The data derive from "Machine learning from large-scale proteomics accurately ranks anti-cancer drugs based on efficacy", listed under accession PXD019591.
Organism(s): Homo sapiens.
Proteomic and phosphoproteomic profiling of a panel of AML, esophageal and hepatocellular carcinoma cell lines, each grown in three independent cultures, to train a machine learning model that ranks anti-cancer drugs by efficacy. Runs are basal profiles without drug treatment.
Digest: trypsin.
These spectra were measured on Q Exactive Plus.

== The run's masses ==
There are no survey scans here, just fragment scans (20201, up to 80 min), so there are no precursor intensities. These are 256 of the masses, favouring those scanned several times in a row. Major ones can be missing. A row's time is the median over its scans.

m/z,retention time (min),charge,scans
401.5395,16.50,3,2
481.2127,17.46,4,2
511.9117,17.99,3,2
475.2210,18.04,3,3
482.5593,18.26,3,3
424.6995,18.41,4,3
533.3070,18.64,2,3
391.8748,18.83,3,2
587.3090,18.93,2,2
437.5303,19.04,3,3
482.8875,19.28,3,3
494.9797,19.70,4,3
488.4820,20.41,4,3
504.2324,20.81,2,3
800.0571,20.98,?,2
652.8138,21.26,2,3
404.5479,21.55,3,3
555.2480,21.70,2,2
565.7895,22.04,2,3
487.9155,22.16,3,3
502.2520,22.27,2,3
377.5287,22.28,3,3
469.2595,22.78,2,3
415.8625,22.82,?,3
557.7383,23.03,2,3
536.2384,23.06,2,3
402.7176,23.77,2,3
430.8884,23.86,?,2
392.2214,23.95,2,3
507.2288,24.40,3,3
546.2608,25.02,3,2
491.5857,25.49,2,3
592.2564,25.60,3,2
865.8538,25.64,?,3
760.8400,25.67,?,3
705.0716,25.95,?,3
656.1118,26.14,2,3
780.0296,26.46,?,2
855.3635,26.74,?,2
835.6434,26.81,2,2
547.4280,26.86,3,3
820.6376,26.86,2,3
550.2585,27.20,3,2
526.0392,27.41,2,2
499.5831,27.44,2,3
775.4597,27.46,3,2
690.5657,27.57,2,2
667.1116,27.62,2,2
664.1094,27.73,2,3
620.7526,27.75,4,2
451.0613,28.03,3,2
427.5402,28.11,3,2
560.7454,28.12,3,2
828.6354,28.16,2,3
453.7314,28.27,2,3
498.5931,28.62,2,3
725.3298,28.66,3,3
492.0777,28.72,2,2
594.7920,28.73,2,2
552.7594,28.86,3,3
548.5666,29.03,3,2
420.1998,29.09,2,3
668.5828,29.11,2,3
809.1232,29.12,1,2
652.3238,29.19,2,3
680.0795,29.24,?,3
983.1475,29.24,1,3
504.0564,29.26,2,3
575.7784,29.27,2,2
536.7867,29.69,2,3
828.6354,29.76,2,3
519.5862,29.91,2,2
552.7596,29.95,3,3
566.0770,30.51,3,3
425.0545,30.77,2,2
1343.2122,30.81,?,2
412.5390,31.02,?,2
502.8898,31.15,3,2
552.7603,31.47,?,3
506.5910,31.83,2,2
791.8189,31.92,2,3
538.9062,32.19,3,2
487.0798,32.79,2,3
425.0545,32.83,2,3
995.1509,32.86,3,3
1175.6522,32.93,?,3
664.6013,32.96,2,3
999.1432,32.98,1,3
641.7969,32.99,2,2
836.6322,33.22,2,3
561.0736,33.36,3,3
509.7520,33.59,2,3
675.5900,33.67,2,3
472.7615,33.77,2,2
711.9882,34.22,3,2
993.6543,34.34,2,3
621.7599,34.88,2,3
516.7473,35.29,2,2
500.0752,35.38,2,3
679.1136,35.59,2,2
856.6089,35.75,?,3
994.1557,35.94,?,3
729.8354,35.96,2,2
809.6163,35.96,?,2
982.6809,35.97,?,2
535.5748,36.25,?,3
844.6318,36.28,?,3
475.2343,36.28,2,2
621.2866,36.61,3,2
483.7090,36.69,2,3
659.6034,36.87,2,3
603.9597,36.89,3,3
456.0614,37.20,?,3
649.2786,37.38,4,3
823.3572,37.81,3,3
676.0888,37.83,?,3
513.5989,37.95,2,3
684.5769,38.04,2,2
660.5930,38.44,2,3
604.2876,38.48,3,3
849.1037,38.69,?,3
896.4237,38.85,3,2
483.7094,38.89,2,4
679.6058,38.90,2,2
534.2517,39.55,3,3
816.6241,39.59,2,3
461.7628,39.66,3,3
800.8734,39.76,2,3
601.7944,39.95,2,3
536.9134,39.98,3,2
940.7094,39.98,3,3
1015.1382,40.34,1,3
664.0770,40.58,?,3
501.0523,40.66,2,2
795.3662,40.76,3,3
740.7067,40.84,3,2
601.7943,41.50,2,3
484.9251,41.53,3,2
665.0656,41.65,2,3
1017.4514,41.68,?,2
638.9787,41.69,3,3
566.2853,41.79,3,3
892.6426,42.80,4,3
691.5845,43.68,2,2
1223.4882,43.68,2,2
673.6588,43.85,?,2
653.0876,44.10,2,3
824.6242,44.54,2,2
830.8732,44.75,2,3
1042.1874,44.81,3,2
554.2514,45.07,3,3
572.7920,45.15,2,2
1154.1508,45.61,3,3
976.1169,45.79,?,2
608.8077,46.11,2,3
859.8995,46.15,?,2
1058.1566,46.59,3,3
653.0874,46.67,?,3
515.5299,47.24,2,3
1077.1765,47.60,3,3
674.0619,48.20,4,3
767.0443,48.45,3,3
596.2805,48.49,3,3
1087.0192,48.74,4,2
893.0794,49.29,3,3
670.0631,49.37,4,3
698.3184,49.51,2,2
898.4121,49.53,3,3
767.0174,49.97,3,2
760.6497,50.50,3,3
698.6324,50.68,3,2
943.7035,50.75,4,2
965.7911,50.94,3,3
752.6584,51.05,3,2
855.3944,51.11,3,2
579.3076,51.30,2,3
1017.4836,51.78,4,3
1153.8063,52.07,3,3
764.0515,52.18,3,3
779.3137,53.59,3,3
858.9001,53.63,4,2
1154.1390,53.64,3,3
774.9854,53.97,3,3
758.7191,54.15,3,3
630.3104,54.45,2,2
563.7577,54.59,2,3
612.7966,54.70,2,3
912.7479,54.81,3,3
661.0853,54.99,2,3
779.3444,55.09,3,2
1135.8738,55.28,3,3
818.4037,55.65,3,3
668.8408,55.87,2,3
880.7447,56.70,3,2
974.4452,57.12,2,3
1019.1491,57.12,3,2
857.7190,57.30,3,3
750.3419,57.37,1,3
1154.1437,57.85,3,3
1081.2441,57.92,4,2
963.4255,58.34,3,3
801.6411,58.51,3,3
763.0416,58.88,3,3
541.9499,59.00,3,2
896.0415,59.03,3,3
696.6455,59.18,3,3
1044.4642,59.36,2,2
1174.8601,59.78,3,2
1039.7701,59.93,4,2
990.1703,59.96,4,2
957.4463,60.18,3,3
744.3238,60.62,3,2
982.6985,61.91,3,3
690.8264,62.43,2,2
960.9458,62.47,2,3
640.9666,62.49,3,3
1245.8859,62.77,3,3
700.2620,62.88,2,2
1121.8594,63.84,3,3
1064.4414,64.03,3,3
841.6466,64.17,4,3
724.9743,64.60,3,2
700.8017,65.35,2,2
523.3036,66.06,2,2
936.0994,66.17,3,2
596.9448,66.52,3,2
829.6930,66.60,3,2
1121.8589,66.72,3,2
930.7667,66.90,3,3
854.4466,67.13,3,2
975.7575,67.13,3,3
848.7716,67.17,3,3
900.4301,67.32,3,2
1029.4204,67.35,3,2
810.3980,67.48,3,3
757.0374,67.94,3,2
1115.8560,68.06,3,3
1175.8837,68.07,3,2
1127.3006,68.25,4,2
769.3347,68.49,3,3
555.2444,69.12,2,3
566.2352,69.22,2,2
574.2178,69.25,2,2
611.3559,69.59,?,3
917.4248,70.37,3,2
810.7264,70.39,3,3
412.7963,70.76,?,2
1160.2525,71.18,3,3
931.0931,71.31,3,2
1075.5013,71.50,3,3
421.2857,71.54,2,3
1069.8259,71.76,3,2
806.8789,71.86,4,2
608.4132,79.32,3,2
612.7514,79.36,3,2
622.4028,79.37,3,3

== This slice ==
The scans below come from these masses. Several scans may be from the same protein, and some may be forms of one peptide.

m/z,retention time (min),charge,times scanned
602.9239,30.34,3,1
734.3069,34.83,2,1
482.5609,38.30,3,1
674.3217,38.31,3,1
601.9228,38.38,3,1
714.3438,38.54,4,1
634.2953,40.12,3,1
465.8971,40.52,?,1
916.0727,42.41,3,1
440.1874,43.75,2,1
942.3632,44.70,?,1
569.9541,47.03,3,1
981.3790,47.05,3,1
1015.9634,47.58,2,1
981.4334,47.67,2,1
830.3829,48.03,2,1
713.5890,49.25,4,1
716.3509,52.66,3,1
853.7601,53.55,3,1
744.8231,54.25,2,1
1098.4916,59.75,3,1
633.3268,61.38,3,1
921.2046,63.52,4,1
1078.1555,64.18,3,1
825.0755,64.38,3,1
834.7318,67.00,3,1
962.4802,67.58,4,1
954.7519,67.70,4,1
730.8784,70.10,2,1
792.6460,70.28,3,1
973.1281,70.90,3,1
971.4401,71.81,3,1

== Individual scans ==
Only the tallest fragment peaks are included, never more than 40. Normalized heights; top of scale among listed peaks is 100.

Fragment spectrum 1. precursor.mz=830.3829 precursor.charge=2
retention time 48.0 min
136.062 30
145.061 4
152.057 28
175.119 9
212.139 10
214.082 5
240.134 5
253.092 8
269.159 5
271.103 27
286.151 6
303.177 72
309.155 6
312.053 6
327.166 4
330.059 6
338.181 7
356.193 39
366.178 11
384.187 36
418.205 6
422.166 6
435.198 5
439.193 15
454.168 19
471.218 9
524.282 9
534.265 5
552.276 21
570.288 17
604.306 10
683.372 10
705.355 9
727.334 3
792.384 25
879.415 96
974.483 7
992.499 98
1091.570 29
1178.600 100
Peptide: SGS(+79.97)GISVISSTSVDQR - 80%; alternatively S(+79.97)GSGISVISSTSVDQR - 15%
Peak identities under the best match: {"145.061": "b2", "175.119": "y1", "214.082": "b3-H3PO4", "271.103": "b4-H3PO4", "286.151": "y2-NH3", "303.177": "y2", "384.187": "b5-H3PO4", "418.205": "y3", "471.218": "b6-H3PO4", "570.288": "b7-H3PO4", "604.306": "y5", "683.372": "b8-H3PO4", "705.355": "y6", "792.384": "y7", "879.415": "y8", "974.483": "y9-H2O", "992.499": "y9", "1091.570": "y10", "1178.600": "y11"}

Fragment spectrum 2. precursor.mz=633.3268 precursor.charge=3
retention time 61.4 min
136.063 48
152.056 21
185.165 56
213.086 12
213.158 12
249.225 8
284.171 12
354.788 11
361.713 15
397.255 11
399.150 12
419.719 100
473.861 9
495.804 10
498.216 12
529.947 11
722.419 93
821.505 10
Peptide: VLPN(+0.98)GEVS(+79.97)LSVPDLIHK - 55%
Peak identities: {"185.165": "a2", "213.086": "internal PN(+0.98)", "213.158": "b2", "284.171": "y2", "361.713": "y6^2", "397.255": "y3", "399.150": "internal PN(+0.98)GE", "498.216": "internal PN(+0.98)GEV", "722.419": "y6"}

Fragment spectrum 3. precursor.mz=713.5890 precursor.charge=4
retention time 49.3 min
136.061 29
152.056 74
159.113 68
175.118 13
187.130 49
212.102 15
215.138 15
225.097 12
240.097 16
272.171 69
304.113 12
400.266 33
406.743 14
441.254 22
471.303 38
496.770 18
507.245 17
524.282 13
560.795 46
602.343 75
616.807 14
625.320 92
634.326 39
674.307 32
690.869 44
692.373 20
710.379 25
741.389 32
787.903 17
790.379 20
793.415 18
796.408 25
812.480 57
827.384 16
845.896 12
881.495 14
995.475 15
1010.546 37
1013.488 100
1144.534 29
Peptide: SVISHSVTSDMQTIEQES(+79.97)PIMAKPR - 99%
Peak identities: {"159.113": "a2", "175.118": "y1", "215.138": "internal TI", "225.097": "internal SH", "272.171": "y2", "304.113": "internal TSD", "400.266": "y3", "406.743": "y7^2", "441.254": "y8-H3PO4^2", "471.303": "y4", "507.245": "b10^2", "524.282": "b5", "602.343": "y5", "634.326": "y11-H3PO4^2", "674.307": "y11-H2O^2", "690.869": "y12-H3PO4^2", "692.373": "b7-H2O", "710.379": "b7", "741.389": "y13-H3PO4^2", "790.379": "y13^2", "793.415": "b8-H2O", "812.480": "y7", "845.896": "y14-NH3^2", "881.495": "y8-H3PO4", "995.475": "b10-H2O", "1010.546": "y9-H3PO4", "1013.488": "b10", "1144.534": "b11"}

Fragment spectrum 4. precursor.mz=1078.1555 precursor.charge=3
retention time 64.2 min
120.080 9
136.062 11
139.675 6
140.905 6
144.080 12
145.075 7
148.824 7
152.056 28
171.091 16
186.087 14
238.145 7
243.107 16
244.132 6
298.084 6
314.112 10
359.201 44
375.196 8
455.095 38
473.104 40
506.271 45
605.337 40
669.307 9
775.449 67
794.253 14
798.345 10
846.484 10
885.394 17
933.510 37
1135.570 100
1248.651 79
Peptide: GQGIAAQMGHFSGSSGNMS(+79.97)VLSDSAGIVFPSR - 25%; alternatively GQGIAAQMGHFS(+79.97)GSSGNMSVLSDSAGIVFPSR - 25%; alternatively GQGIAAQMGHFSGS(+79.97)SGNMSVLSDSAGIVFPSR - 20%; alternatively GQGIAAQMGHFSGSS(+79.97)GNMSVLSDSAGIVFPSR - 20%
Peak identities under the best match: {"120.080": "immonium F", "186.087": "b2", "243.107": "b3", "359.201": "y3", "506.271": "y4", "605.337": "y5", "775.449": "y7", "846.484": "y8", "933.510": "y9", "1135.570": "y11", "1248.651": "y12"}

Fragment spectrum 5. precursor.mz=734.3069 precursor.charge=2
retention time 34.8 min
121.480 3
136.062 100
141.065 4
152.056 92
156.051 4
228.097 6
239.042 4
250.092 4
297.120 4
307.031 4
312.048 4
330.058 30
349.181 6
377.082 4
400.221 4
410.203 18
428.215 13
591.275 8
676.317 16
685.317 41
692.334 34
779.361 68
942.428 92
Peptide: S(+79.97)ASSLYSGSAQSSR - 75%; alternatively SAS(+79.97)SLYSGSAQSSR - 10%
Peak identities under the best match: {"141.065": "b2-H3PO4", "228.097": "b3-H3PO4", "239.042": "b2", "349.181": "y3", "428.215": "b5-H3PO4", "591.275": "b6-H3PO4", "685.317": "precursor-H3PO4^2", "692.334": "y7", "779.361": "y8", "942.428": "y9"}

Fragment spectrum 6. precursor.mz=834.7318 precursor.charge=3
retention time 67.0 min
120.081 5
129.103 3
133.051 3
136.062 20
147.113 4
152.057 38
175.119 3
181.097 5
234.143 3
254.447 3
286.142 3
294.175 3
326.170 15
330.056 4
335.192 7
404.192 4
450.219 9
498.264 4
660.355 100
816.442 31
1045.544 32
Peptide: QFSPTMS(+79.97)PTLSSITQGVPLDTSK - 40%; alternatively QFS(+79.97)PTMSPTLSSITQGVPLDTSK - 25%; alternatively QFSPTMSPTLS(+79.97)SITQGVPLDTSK - 10%; alternatively QFSPTMSPTLSS(+79.97)ITQGVPLDTSK - 5%
Peak identities under the best match: {"120.081": "immonium F", "129.103": "y1-H2O", "147.113": "y1", "234.143": "y2", "286.142": "internal SPT", "326.170": "internal PLD", "335.192": "y3", "450.219": "y4", "660.355": "y6", "816.442": "y8", "1045.544": "y10"}

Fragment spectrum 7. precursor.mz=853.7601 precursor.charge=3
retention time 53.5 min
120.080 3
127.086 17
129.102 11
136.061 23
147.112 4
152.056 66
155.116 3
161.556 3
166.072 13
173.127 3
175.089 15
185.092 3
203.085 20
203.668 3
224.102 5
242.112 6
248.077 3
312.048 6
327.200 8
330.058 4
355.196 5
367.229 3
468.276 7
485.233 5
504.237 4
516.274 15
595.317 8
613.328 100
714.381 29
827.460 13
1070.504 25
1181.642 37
Peptide: AMLSEQNRAS(+79.97)PLPSGLLTPPQSGK - 75%; alternatively AMLS(+79.97)EQNRASPLPSGLLTPPQSGK - 15%
Peak identities under the best match: {"129.102": "y1-H2O", "147.112": "y1", "175.089": "a2", "185.092": "internal PS", "203.085": "b2", "224.102": "internal PSG-H2O", "242.112": "internal PSG", "355.196": "internal LPSG", "516.274": "y5", "595.317": "y6-H2O", "613.328": "y6", "714.381": "y7", "827.460": "y8", "1070.504": "b10-H3PO4", "1181.642": "y12"}

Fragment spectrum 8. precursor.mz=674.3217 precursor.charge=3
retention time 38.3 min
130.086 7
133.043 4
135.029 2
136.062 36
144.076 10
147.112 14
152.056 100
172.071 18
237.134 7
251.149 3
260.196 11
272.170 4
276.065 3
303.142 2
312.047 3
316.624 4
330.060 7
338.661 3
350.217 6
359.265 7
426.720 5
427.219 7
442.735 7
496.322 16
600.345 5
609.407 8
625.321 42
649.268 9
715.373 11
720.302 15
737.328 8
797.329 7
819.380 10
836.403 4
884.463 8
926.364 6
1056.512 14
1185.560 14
Peptide: (+43.01)-QQTQHAVEGDC(+57.02)DIHVLK - 85%
Peak identities: {"130.086": "y1-NH3", "133.043": "immonium C(cam)", "144.076": "a1", "147.112": "y1", "172.071": "b1", "237.134": "internal HV", "251.149": "internal IH", "260.196": "y2", "276.065": "internal DC(+57.02)", "350.217": "internal IHV", "359.265": "y3", "442.735": "y7^2", "496.322": "y4", "609.407": "y5", "649.268": "b11^2", "720.302": "b6-NH3", "737.328": "b6", "819.380": "b7-NH3", "836.403": "b7", "884.463": "y7", "1056.512": "y9", "1185.560": "y10"}

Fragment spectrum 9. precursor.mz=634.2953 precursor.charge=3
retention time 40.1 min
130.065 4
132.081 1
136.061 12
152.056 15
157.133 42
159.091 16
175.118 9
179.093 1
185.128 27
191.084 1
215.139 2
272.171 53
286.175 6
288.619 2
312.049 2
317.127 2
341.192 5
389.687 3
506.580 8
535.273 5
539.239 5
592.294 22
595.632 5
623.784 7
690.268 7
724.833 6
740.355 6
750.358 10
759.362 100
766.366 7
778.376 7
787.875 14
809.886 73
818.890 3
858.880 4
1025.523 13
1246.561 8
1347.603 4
Peptide: ALTPIRDEEWGGHS(+79.97)PR - 99%
Peak identities: {"157.133": "a2", "159.091": "immonium W", "175.118": "y1", "185.128": "b2", "215.139": "internal LT", "272.171": "y2", "286.175": "b3", "288.619": "y4^2", "317.127": "y5^2", "341.192": "y3-H3PO4", "389.687": "y7-H3PO4^2", "535.273": "y5-H3PO4", "539.239": "y13^3", "592.294": "y6-H3PO4", "690.268": "y6", "740.355": "internal PIRDEE", "759.362": "y13-H3PO4^2", "766.366": "b14-H3PO4^2", "778.376": "y7-H3PO4", "809.886": "y14-H3PO4^2", "858.880": "y14^2", "1025.523": "b9"}

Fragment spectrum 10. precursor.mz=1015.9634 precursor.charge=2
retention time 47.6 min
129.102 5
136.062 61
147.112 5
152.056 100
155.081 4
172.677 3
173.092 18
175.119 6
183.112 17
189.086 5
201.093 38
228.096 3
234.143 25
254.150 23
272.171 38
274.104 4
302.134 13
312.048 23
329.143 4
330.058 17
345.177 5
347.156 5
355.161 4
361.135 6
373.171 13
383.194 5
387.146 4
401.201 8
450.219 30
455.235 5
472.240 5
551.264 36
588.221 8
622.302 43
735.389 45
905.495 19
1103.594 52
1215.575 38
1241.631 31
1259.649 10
Peptide: VTAEADSSS(+79.97)PTGILATSESK - 70%; alternatively VTAEADSS(+79.97)SPTGILATSESK - 20%; alternatively VTAEADS(+79.97)SSPTGILATSESK - 10%
Peak identities under the best match: {"129.102": "y1-H2O", "147.112": "y1", "155.081": "internal TA-H2O", "173.092": "internal TA", "183.112": "b2-H2O", "189.086": "internal TS", "234.143": "y2", "254.150": "b3-H2O", "274.104": "internal ADS", "302.134": "internal TAE", "345.177": "y3-H2O", "361.135": "internal ADSS", "373.171": "internal TAEA", "383.194": "b4-H2O", "401.201": "b4", "450.219": "y4", "472.240": "b5", "551.264": "y5", "622.302": "y6", "735.389": "y7", "905.495": "y9", "1103.594": "y11", "1259.649": "y13-H3PO4"}

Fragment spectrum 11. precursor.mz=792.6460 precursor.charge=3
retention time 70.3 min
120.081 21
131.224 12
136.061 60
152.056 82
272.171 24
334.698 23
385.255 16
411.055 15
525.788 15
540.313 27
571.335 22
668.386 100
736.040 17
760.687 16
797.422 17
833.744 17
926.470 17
Peptide: SGSS(+79.97)PSQS(+79.97)PC(+57.02)SDLEEPWLPR - 30%; alternatively S(+79.97)GSSPSQS(+79.97)PC(+57.02)SDLEEPWLPR - 10%; alternatively SGSSPSQS(+79.97)PC(+57.02)S(+79.97)DLEEPWLPR - 10%; alternatively SGSSPS(+79.97)QS(+79.97)PC(+57.02)SDLEEPWLPR - 5%
Peak identities under the best match: {"272.171": "y2", "334.698": "y5^2", "385.255": "y3", "571.335": "y4", "668.386": "y5", "797.422": "y6", "926.470": "y7"}

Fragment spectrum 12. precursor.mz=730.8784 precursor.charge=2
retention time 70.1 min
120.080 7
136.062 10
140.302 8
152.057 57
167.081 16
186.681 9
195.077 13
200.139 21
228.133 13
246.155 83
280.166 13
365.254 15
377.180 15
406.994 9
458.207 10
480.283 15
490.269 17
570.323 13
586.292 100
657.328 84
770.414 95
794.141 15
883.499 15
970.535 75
Peptide: LS(+79.97)PLSLLAGPADAR - 99%
Peak identities: {"246.155": "y2", "280.166": "b3-H3PO4", "480.283": "b5-H3PO4", "586.292": "y6", "657.328": "y7", "770.414": "y8", "883.499": "y9", "970.535": "y10"}

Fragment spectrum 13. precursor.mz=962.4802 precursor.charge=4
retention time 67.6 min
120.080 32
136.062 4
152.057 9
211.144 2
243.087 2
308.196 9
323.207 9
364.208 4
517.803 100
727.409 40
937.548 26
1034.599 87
Peptide: FTSSQTQS(+79.97)PTPPKPPSPSFELGLSSFPPLPGAAGNLK - 15%; alternatively FTSSQTQSPTPPKPPS(+79.97)PSFELGLSSFPPLPGAAGNLK - 15%; alternatively FTSSQTQSPT(+79.97)PPKPPSPSFELGLSSFPPLPGAAGNLK - 10%
Peak identities under the best match: {"120.080": "immonium F", "211.144": "internal PL", "308.196": "internal PPL", "323.207": "internal PPK", "364.208": "y8^2", "517.803": "y11^2", "727.409": "y8", "937.548": "y10", "1034.599": "y11"}

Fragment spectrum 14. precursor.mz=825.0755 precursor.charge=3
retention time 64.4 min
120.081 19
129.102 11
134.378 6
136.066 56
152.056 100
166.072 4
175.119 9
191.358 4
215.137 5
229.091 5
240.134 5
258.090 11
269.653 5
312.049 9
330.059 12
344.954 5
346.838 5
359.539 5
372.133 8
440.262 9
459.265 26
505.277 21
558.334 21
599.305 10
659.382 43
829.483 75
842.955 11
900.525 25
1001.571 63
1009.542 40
Peptide: S(+79.97)MGNLLEKENYLTAGLTVGQVR - 80%; alternatively SMGNLLEKENY(+79.97)LTAGLTVGQVR - 5%
Peak identities under the best match: {"175.119": "y1", "215.137": "internal LT", "258.090": "b3-H3PO4", "372.133": "b4-H3PO4", "459.265": "y4", "558.334": "y5", "659.382": "y6", "829.483": "y8", "900.525": "y9", "1001.571": "y10"}

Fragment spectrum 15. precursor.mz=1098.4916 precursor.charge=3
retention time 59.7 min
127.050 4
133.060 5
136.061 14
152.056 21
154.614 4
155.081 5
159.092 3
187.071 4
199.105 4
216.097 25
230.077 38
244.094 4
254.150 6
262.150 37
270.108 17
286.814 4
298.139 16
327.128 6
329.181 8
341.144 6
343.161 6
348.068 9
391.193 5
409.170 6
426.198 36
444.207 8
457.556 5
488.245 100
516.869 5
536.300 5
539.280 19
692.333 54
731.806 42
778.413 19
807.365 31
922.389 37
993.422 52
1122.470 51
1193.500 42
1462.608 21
Peptide: SQLQALHIGLDSSS(+79.97)IGSGPGDAEADDGFPESR - 30%; alternatively SQLQALHIGLDS(+79.97)SSIGSGPGDAEADDGFPESR - 25%; alternatively SQLQALHIGLDSS(+79.97)SIGSGPGDAEADDGFPESR - 20%; alternatively SQLQALHIGLDSSSIGS(+79.97)GPGDAEADDGFPESR - 15%
Peak identities under the best match: {"155.081": "internal GP", "187.071": "internal DA", "216.097": "b2", "244.094": "internal GDA", "262.150": "y2", "270.108": "internal PGD", "327.128": "internal GPGD", "329.181": "b3", "341.144": "internal PGDA", "391.193": "y3", "488.245": "y4", "692.333": "y6", "731.806": "y14^2", "778.413": "b7", "807.365": "y7", "922.389": "y8", "993.422": "y9", "1122.470": "y10", "1193.500": "y11", "1462.608": "y14"}

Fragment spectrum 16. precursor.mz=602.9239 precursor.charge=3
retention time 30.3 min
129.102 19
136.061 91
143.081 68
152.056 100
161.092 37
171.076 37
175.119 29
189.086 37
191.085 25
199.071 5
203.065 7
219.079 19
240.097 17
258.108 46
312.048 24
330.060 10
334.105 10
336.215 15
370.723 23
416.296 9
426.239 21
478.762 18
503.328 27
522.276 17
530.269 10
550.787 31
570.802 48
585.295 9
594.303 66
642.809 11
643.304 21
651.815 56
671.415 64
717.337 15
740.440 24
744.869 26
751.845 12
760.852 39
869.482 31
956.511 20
Peptide: STSMDSGSSES(+79.97)PASLKR - 99%
Peak identities: {"161.092": "a2", "171.076": "b2-H2O", "175.119": "y1", "189.086": "b2", "191.085": "internal SM-CO", "203.065": "internal DS", "219.079": "internal SM", "258.108": "b3-H2O", "334.105": "internal SMD", "336.215": "y6^2", "370.723": "y7-H3PO4^2", "416.296": "y3", "478.762": "y9-H3PO4^2", "503.328": "y4", "522.276": "y10-H3PO4^2", "550.787": "y11-H3PO4^2", "594.303": "y12-H3PO4^2", "651.815": "y13-H3PO4^2", "671.415": "y6", "717.337": "y14-H3PO4^2", "740.440": "y7-H3PO4", "760.852": "y15-H3PO4^2", "869.482": "y8-H3PO4", "956.511": "y9-H3PO4"}

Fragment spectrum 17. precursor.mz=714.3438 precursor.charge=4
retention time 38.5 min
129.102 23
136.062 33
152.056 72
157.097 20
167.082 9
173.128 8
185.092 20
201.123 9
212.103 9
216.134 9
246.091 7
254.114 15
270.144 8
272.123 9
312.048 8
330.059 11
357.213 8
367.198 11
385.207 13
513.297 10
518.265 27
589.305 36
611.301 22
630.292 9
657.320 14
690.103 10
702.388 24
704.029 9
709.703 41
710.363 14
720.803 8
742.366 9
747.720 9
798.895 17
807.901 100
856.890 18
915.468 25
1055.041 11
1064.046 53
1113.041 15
Peptide: PSSLMNPSLSKPNIS(+79.97)PSHSRPPGGSDK - 90%
Peak identities: {"129.102": "y1-H2O", "157.097": "a2", "167.082": "b2-H2O", "173.128": "internal SL-CO", "185.092": "b2", "201.123": "internal SL", "212.103": "internal NP", "216.134": "internal SK", "246.091": "internal MN", "254.114": "b3-H2O", "272.123": "b3", "357.213": "a4", "367.198": "b4-H2O", "385.207": "b4", "611.301": "y12^2", "630.292": "b6", "657.320": "y7", "742.366": "y21^3", "807.901": "y16-H3PO4^2", "856.890": "y16^2", "915.468": "y18-H3PO4^2", "1064.046": "y21-H3PO4^2", "1113.041": "y21^2"}

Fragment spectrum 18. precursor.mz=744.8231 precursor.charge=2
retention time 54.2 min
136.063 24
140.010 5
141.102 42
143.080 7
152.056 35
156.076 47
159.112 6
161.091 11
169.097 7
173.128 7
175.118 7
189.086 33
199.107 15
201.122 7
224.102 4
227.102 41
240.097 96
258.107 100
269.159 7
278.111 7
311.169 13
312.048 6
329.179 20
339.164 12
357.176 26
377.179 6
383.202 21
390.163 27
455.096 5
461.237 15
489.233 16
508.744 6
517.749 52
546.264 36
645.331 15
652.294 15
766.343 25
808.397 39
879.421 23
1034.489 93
Peptide: TSS(+79.97)VPEYVYNLH - 90%; alternatively TS(+79.97)SVPEYVYNLH - 5%
Peak identities under the best match: {"156.076": "y1", "161.091": "a2", "189.086": "b2", "199.107": "internal PE-CO", "227.102": "internal PE", "258.107": "b3-H3PO4", "269.159": "y2", "278.111": "internal YN", "357.176": "b4-H3PO4", "377.179": "internal VYN", "383.202": "y3", "390.163": "internal PEY", "489.233": "internal VPEY", "508.744": "y8-H2O^2", "517.749": "y8^2", "546.264": "y4", "645.331": "y5", "652.294": "internal PEYVY", "808.397": "y6", "1034.489": "y8"}

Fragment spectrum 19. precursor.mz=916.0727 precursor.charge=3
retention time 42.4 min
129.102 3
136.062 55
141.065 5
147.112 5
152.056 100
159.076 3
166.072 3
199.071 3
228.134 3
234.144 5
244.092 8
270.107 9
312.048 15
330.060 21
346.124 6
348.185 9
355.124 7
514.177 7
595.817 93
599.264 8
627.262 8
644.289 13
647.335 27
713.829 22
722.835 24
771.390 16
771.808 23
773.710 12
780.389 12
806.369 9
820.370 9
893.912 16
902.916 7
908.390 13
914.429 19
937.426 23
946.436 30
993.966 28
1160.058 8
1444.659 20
Peptide: ASEENLLSSSSVPSADRDSS(+79.97)PTTNSK - 60%; alternatively ASEENLLSSSSVPSADRDS(+79.97)SPTTNSK - 15%; alternatively ASEENLLSSSSVPS(+79.97)ADRDSSPTTNSK - 15%
Peak identities under the best match: {"129.102": "y1-H2O", "141.065": "b2-H2O", "147.112": "y1", "159.076": "b2", "234.144": "y2", "270.107": "b3-H2O", "346.124": "internal SEE", "348.185": "y3", "514.177": "b5-NH3", "627.262": "b6-NH3", "644.289": "b6", "647.335": "y6", "722.835": "y14-H3PO4^2", "820.370": "y23^3", "902.916": "y18-H3PO4^2", "908.390": "y17^2", "946.436": "y19-H3PO4^2", "1444.659": "y14-H3PO4"}

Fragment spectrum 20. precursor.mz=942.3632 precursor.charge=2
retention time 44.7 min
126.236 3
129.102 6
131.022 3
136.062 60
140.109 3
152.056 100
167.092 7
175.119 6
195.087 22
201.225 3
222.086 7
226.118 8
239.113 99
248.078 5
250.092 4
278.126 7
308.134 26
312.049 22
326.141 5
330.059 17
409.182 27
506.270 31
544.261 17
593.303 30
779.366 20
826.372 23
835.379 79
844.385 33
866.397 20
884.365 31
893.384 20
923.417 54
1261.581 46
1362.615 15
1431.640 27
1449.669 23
Peptide: THSTSS(+79.97)S(+79.97)LGSGESPFSR - 25%; alternatively THSTS(+79.97)S(+79.97)SLGSGESPFSR - 15%; alternatively THST(+79.97)SS(+79.97)SLGSGESPFSR - 15%; alternatively THSTS(+79.97)SS(+79.97)LGSGESPFSR - 10%
Peak identities under the best match: {"175.119": "y1", "239.113": "b2", "308.134": "b3-H2O", "409.182": "b4-H2O", "506.270": "y4", "593.303": "y5", "779.366": "y7", "866.397": "y8", "923.417": "y9"}

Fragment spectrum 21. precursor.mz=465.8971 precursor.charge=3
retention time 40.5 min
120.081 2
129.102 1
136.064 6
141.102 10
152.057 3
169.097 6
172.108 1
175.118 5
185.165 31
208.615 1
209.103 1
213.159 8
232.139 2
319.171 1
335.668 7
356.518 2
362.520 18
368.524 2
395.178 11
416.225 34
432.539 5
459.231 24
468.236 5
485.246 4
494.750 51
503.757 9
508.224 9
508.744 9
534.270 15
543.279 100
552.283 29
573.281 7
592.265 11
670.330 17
Peptide: VLPAFRES(+79.97)PSGR - 99%
Peak identities: {"120.081": "immonium F", "141.102": "internal PA-CO", "169.097": "internal PA", "175.118": "y1", "185.165": "a2", "208.615": "y4^2", "213.159": "b2", "232.139": "y2", "319.171": "y3", "395.178": "y10^3", "416.225": "y4", "459.231": "y8-H3PO4^2", "485.246": "y5-H3PO4", "494.750": "y9-H3PO4^2", "508.224": "y8^2", "543.279": "y10-H3PO4^2", "592.265": "y10^2"}

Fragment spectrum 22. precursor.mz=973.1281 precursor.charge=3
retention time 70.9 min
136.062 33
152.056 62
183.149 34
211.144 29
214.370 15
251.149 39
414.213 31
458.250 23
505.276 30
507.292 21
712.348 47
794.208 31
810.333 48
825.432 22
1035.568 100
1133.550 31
Peptide: LHYTPPLQS(+79.97)PIIDNDPLLGQS(+79.97)PWR - 60%; alternatively LHYT(+79.97)PPLQSPIIDNDPLLGQS(+79.97)PWR - 30%
Peak identities under the best match: {"183.149": "internal PL-CO", "211.144": "internal PL", "251.149": "b2", "414.213": "b3", "458.250": "y3", "712.348": "y6-H3PO4", "810.333": "y6", "825.432": "y7-H3PO4", "1035.568": "y9-H3PO4", "1133.550": "y9"}

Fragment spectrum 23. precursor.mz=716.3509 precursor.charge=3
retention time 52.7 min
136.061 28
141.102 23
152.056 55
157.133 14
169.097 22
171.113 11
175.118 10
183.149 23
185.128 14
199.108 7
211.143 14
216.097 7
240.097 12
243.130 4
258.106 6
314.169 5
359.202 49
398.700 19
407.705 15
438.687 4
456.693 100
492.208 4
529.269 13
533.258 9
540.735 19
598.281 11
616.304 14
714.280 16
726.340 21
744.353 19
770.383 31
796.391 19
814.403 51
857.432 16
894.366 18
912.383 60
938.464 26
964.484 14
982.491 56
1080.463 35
Peptide: ALEQSQSLPLPAPTSTS(+79.97)PSR - 85%; alternatively ALEQSQSLPLPAPTS(+79.97)TSPSR - 10%
Peak identities under the best match: {"141.102": "internal PA-CO", "157.133": "a2", "169.097": "internal PA", "171.113": "internal PT-CO", "175.118": "y1", "183.149": "internal LP-CO", "185.128": "b2", "199.108": "internal PT", "211.143": "internal LP", "216.097": "internal QS", "240.097": "internal EQ-H2O", "258.106": "internal EQ", "314.169": "b3", "359.202": "y3", "407.705": "y8-H3PO4^2", "456.693": "y8^2", "492.208": "y9^2", "540.735": "y10^2", "616.304": "y6-H3PO4", "714.280": "y6", "726.340": "b7-H2O", "744.353": "b7", "814.403": "y8-H3PO4", "857.432": "b8", "894.366": "y8-H2O", "912.383": "y8", "982.491": "y10-H3PO4", "1080.463": "y10"}

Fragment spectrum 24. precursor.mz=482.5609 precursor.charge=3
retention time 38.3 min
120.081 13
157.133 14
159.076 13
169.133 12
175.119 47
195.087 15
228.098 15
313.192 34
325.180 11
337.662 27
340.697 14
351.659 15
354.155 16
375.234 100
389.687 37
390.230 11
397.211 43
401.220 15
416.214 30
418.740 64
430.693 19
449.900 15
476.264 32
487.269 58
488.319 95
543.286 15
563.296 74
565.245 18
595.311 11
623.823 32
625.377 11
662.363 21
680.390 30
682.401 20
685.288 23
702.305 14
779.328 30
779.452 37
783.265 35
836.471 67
Peptide: TGS(+79.97)FHGPGHISLR - 99%
Peak identities: {"120.081": "immonium F", "159.076": "b2", "175.119": "y1", "195.087": "internal HG", "228.098": "b3-H3PO4", "313.192": "y5^2", "375.234": "y3", "390.230": "y7^2", "418.740": "y8^2", "430.693": "b9-H3PO4^2", "449.900": "precursor-H3PO4^3", "487.269": "y9^2", "488.319": "y4", "595.311": "y11-H3PO4^2", "623.823": "y12-H3PO4^2", "625.377": "y5", "682.401": "y6", "779.452": "y7", "836.471": "y8"}

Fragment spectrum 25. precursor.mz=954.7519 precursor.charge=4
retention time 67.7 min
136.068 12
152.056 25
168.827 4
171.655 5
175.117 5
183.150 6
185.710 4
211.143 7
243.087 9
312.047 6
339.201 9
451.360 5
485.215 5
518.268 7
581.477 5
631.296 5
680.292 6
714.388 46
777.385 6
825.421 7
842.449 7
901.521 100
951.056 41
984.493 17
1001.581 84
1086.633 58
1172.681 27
Peptide: S(+79.97)MGNLLEKENYLTAGLTVGQVRPLVPLQPVTQNR - 85%
Peak identities: {"175.117": "y1", "183.150": "internal PL-CO", "211.143": "internal PL", "339.201": "internal PLQ", "485.215": "b5-H3PO4", "518.268": "y4", "631.296": "b11-H3PO4^2", "680.292": "b11^2", "714.388": "y6", "825.421": "y7-NH3", "842.449": "y7", "901.521": "y16^2", "951.056": "y17^2", "1001.581": "y18^2", "1086.633": "y20^2", "1172.681": "y22^2"}

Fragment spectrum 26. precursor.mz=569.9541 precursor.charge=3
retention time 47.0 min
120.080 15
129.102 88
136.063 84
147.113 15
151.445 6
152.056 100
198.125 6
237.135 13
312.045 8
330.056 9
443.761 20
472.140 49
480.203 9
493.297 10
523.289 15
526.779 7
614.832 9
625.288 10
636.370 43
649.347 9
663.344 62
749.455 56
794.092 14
Peptide: KS(+79.97)PSAGDVHILTGFAK - 75%; alternatively KSPS(+79.97)AGDVHILTGFAK - 25%
Peak identities under the best match: {"120.080": "immonium F", "129.102": "y1-H2O", "147.113": "y1", "198.125": "b2-H3PO4", "443.761": "y8^2", "480.203": "b9^2", "493.297": "y9^2", "523.289": "y5", "614.832": "y12^2", "625.288": "b7-H3PO4", "636.370": "y6", "649.347": "y13-H2O^2", "749.455": "y7"}

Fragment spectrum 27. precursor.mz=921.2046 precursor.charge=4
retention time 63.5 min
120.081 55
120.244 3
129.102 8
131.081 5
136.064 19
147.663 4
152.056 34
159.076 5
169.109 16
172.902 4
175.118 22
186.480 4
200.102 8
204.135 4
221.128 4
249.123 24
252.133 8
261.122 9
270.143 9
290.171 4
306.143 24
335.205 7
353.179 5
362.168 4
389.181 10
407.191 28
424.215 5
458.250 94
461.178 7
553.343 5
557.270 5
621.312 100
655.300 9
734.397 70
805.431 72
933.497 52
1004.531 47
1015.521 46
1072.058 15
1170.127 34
Peptide: SAFTPATATGSS(+79.97)PSPVLGQGEKVEGLQAQALYPWR - 40%; alternatively SAFTPATATGSSPS(+79.97)PVLGQGEKVEGLQAQALYPWR - 25%; alternatively SAFTPATATGS(+79.97)SPSPVLGQGEKVEGLQAQALYPWR - 10%; alternatively SAFTPATAT(+79.97)GSSPSPVLGQGEKVEGLQAQALYPWR - 5%
Peak identities under the best match: {"120.081": "immonium F", "131.081": "a2", "159.076": "b2", "175.118": "y1", "200.102": "internal QA", "221.128": "internal FT-CO", "249.123": "internal FT", "252.133": "internal TPA-H2O", "261.122": "internal YP", "270.143": "internal TPA", "306.143": "b3", "389.181": "b4-H2O", "407.191": "b4", "458.250": "y3", "557.270": "b6-H2O", "621.312": "y4", "734.397": "y5", "805.431": "y6", "933.497": "y7", "1004.531": "y8", "1015.521": "y18^2", "1072.058": "y19^2", "1170.127": "y21^2"}

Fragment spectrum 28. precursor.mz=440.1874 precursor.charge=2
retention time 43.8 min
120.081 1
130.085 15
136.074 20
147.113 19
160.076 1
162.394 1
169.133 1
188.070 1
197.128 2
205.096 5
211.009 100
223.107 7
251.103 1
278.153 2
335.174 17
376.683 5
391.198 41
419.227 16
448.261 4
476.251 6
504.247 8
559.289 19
Peptide: S(+79.97)YTLGMK - 70%; alternatively SYT(+79.97)LGMK - 25%
Peak identities under the best match: {"130.085": "y1-NH3", "136.074": "immonium Y", "147.113": "y1", "278.153": "y2", "335.174": "y3", "391.198": "precursor-H3PO4^2", "448.261": "y4", "504.247": "b5-H3PO4"}

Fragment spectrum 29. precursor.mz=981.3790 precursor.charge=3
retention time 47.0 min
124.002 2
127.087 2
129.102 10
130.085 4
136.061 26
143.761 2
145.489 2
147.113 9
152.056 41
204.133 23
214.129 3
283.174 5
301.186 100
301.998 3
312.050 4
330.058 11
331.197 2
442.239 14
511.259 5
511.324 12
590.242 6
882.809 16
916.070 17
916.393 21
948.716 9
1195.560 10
Peptide: GRLDS(+79.97)S(+79.97)EMDHSENEDYTMSSPLPGK - 35%; alternatively GRLDS(+79.97)SEMDHS(+79.97)ENEDYTMSSPLPGK - 35%; alternatively GRLDSS(+79.97)EMDHS(+79.97)ENEDYTMSSPLPGK - 15%
Peak identities under the best match: {"129.102": "y1-H2O", "130.085": "y1-NH3", "147.113": "y1", "204.133": "y2", "214.129": "b2", "283.174": "y3-H2O", "301.186": "y3", "442.239": "b4", "511.259": "b5-H3PO4", "511.324": "y5", "882.809": "b15-H3PO4^2", "948.716": "precursor-H3PO4^3", "1195.560": "y11"}

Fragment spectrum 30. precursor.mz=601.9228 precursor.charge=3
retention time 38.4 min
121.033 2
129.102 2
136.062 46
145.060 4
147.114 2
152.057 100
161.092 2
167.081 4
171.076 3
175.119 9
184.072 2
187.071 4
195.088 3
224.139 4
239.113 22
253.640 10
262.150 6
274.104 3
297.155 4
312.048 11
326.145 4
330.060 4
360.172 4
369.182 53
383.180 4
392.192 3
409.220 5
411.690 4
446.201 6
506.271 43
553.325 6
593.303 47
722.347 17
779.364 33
Peptide: THSTSSS(+79.97)LGSGESPFSR - 40%; alternatively THSTSSSLGS(+79.97)GESPFSR - 20%; alternatively THSTSS(+79.97)SLGSGESPFSR - 15%; alternatively THSTS(+79.97)SSLGSGESPFSR - 15%
Peak identities under the best match: {"145.060": "internal GS", "175.119": "y1", "187.071": "internal GE", "239.113": "b2", "253.640": "y4^2", "262.150": "y2", "274.104": "internal SGE", "297.155": "y5^2", "326.145": "b3", "392.192": "y3-NH3", "409.220": "y3", "506.271": "y4", "593.303": "y5", "722.347": "y6", "779.364": "y7"}

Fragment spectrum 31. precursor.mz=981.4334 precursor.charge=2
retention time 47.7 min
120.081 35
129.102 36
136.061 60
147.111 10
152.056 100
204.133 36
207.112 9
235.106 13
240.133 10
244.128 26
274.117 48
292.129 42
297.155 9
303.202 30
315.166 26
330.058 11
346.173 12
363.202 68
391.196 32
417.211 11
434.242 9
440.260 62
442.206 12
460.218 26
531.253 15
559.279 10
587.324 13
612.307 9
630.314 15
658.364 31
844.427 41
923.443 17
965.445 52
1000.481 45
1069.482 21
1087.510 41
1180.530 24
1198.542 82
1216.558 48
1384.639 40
Peptide: FSGVASVESSS(+79.97)GEAFHVGK - 85%; alternatively FSGVASVESS(+79.97)SGEAFHVGK - 10%
Peak identities under the best match: {"120.081": "immonium F", "129.102": "y1-H2O", "147.111": "y1", "204.133": "y2", "207.112": "a2", "235.106": "b2", "244.128": "internal SGV", "274.117": "b3-H2O", "292.129": "b3", "303.202": "y3", "315.166": "internal SGVA", "363.202": "a4", "391.196": "b4", "440.260": "y4", "531.253": "b6-H2O", "587.324": "y5", "658.364": "y6", "844.427": "y8", "1000.481": "y10-H3PO4", "1087.510": "y11-H3PO4", "1216.558": "y12-H3PO4"}

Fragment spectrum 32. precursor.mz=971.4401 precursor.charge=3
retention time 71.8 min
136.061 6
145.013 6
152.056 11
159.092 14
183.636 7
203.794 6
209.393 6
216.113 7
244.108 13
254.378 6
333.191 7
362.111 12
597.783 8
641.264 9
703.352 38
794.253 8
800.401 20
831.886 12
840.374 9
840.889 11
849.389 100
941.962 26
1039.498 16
Peptide: GWMSILDEPGEPPS(+79.97)PSLTTTSTSQWK - 40%; alternatively GWMSILDEPGEPPSPS(+79.97)LTTTSTSQWK - 10%
Peak identities under the best match: {"159.092": "immonium W", "216.113": "a2", "244.108": "b2", "333.191": "y2", "362.111": "internal PPS(+79.97)", "703.352": "y13-H3PO4^2", "800.401": "y15-H3PO4^2", "840.374": "y15-H2O^2", "840.889": "y15-NH3^2", "849.389": "y15^2", "941.962": "y18-H3PO4^2", "1039.498": "y9"}

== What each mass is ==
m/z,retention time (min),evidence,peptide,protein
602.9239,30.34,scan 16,STSMDSGSSES(+79.97)PASLKR,ITSN1
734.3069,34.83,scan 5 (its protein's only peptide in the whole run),S(+79.97)ASSLYSGSAQSSR (site uncertain),BAIAP2L2 (rests on one peptide)
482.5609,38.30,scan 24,TGS(+79.97)FHGPGHISLR,DLC1 (or a close relative)
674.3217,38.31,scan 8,(+43.01)-QQTQHAVEGDC(+57.02)DIHVLK,"AHSG of Bos taurus, a contaminant"
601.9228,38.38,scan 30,THSTSSS(+79.97)LGSGESPFSR (site uncertain),NDRG3
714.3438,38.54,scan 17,PSSLMNPSLSKPNIS(+79.97)PSHSRPPGGSDK,MED1
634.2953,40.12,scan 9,ALTPIRDEEWGGHS(+79.97)PR,LSR
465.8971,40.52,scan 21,VLPAFRES(+79.97)PSGR,SIPA1L1
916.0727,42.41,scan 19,ASEENLLSSSSVPSADRDSS(+79.97)PTTNSK (site uncertain),EIF4ENIF1
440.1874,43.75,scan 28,S(+79.97)YTLGMK (site uncertain),SIPA1L1
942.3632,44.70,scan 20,THSTSS(+79.97)S(+79.97)LGSGESPFSR (only a guess),"NDRG3, if the peptide is right"
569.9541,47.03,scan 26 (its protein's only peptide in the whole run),KS(+79.97)PSAGDVHILTGFAK (site uncertain),INPP5F (rests on one peptide)
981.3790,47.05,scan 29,GRLDS(+79.97)S(+79.97)EMDHSENEDYTMSSPLPGK (site uncertain),PDS5B
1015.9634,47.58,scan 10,VTAEADSSS(+79.97)PTGILATSESK (site uncertain),SHTN1
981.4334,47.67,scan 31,FSGVASVESSS(+79.97)GEAFHVGK (site uncertain),"AHSG of Bos taurus, a contaminant"
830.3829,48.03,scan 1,SGS(+79.97)GISVISSTSVDQR (site uncertain),ITSN1
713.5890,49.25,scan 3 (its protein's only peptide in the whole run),SVISHSVTSDMQTIEQES(+79.97)PIMAKPR,ARFGAP3 (rests on one peptide)
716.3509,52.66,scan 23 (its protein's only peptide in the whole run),ALEQSQSLPLPAPTSTS(+79.97)PSR (site uncertain),MCF2L (rests on one peptide)
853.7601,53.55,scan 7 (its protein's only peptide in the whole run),AMLSEQNRAS(+79.97)PLPSGLLTPPQSGK (site uncertain),CCNE1 (rests on one peptide)
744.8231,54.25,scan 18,TSS(+79.97)VPEYVYNLH (site uncertain),PKP2
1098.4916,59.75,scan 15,SQLQALHIGLDSSS(+79.97)IGSGPGDAEADDGFPESR (site uncertain),ROCK2
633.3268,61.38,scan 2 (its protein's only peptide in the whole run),VLPN(+0.98)GEVS(+79.97)LSVPDLIHK (uncertain),"C1orf226, if the peptide is right (rests on one peptide)"
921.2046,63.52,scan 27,SAFTPATATGSS(+79.97)PSPVLGQGEKVEGLQAQALYPWR (site uncertain),ITSN1
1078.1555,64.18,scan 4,GQGIAAQMGHFSGSSGNMS(+79.97)VLSDSAGIVFPSR (site uncertain),NHSL1
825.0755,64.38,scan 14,S(+79.97)MGNLLEKENYLTAGLTVGQVR (site uncertain),PKP2
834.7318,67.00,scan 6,QFSPTMS(+79.97)PTLSSITQGVPLDTSK (only a guess),"CRTC2, if the peptide is right"
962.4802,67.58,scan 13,FTSSQTQS(+79.97)PTPPKPPSPSFELGLSSFPPLPGAAGNLK (only a guess),"LARP4B, if the peptide is right"
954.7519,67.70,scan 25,S(+79.97)MGNLLEKENYLTAGLTVGQVRPLVPLQPVTQNR,PKP2
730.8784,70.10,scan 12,LS(+79.97)PLSLLAGPADAR,CRTC2
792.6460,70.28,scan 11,SGSS(+79.97)PSQS(+79.97)PC(+57.02)SDLEEPWLPR (only a guess),"NHSL1, if the peptide is right"
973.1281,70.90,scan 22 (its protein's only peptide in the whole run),LHYTPPLQS(+79.97)PIIDNDPLLGQS(+79.97)PWR (site uncertain),LIN9 (rests on one peptide)
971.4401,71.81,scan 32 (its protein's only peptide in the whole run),GWMSILDEPGEPPS(+79.97)PSLTTTSTSQWK (only a guess),"TRIOBP, if the peptide is right (rests on one peptide)"

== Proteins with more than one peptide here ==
- Scans 1, 16 and 27: 3 peptides of Intersectin-1 (ITSN1, Q15811). These scans cover residues 313-328, 891-925 and 976-992 of its 1721 residues.
- Scans 8 and 31: 2 peptides of Alpha-2-HS-glycoprotein (AHSG, P12763, Bos taurus), a common contaminant. These scans cover residues 104-120 and 315-333 of its 359 residues.
- Scans 14, 18 and 25: 3 peptides of Plakophilin-2 (PKP2, Q99959). These scans cover residues 80-91 and 251-284 of its 881 residues.
- Scans 21 and 28: 2 peptides of Signal-induced proliferation-associated 1-like protein 1 (SIPA1L1, O43166). These scans cover residues 1248-1259 and 1632-1638 of its 1804 residues.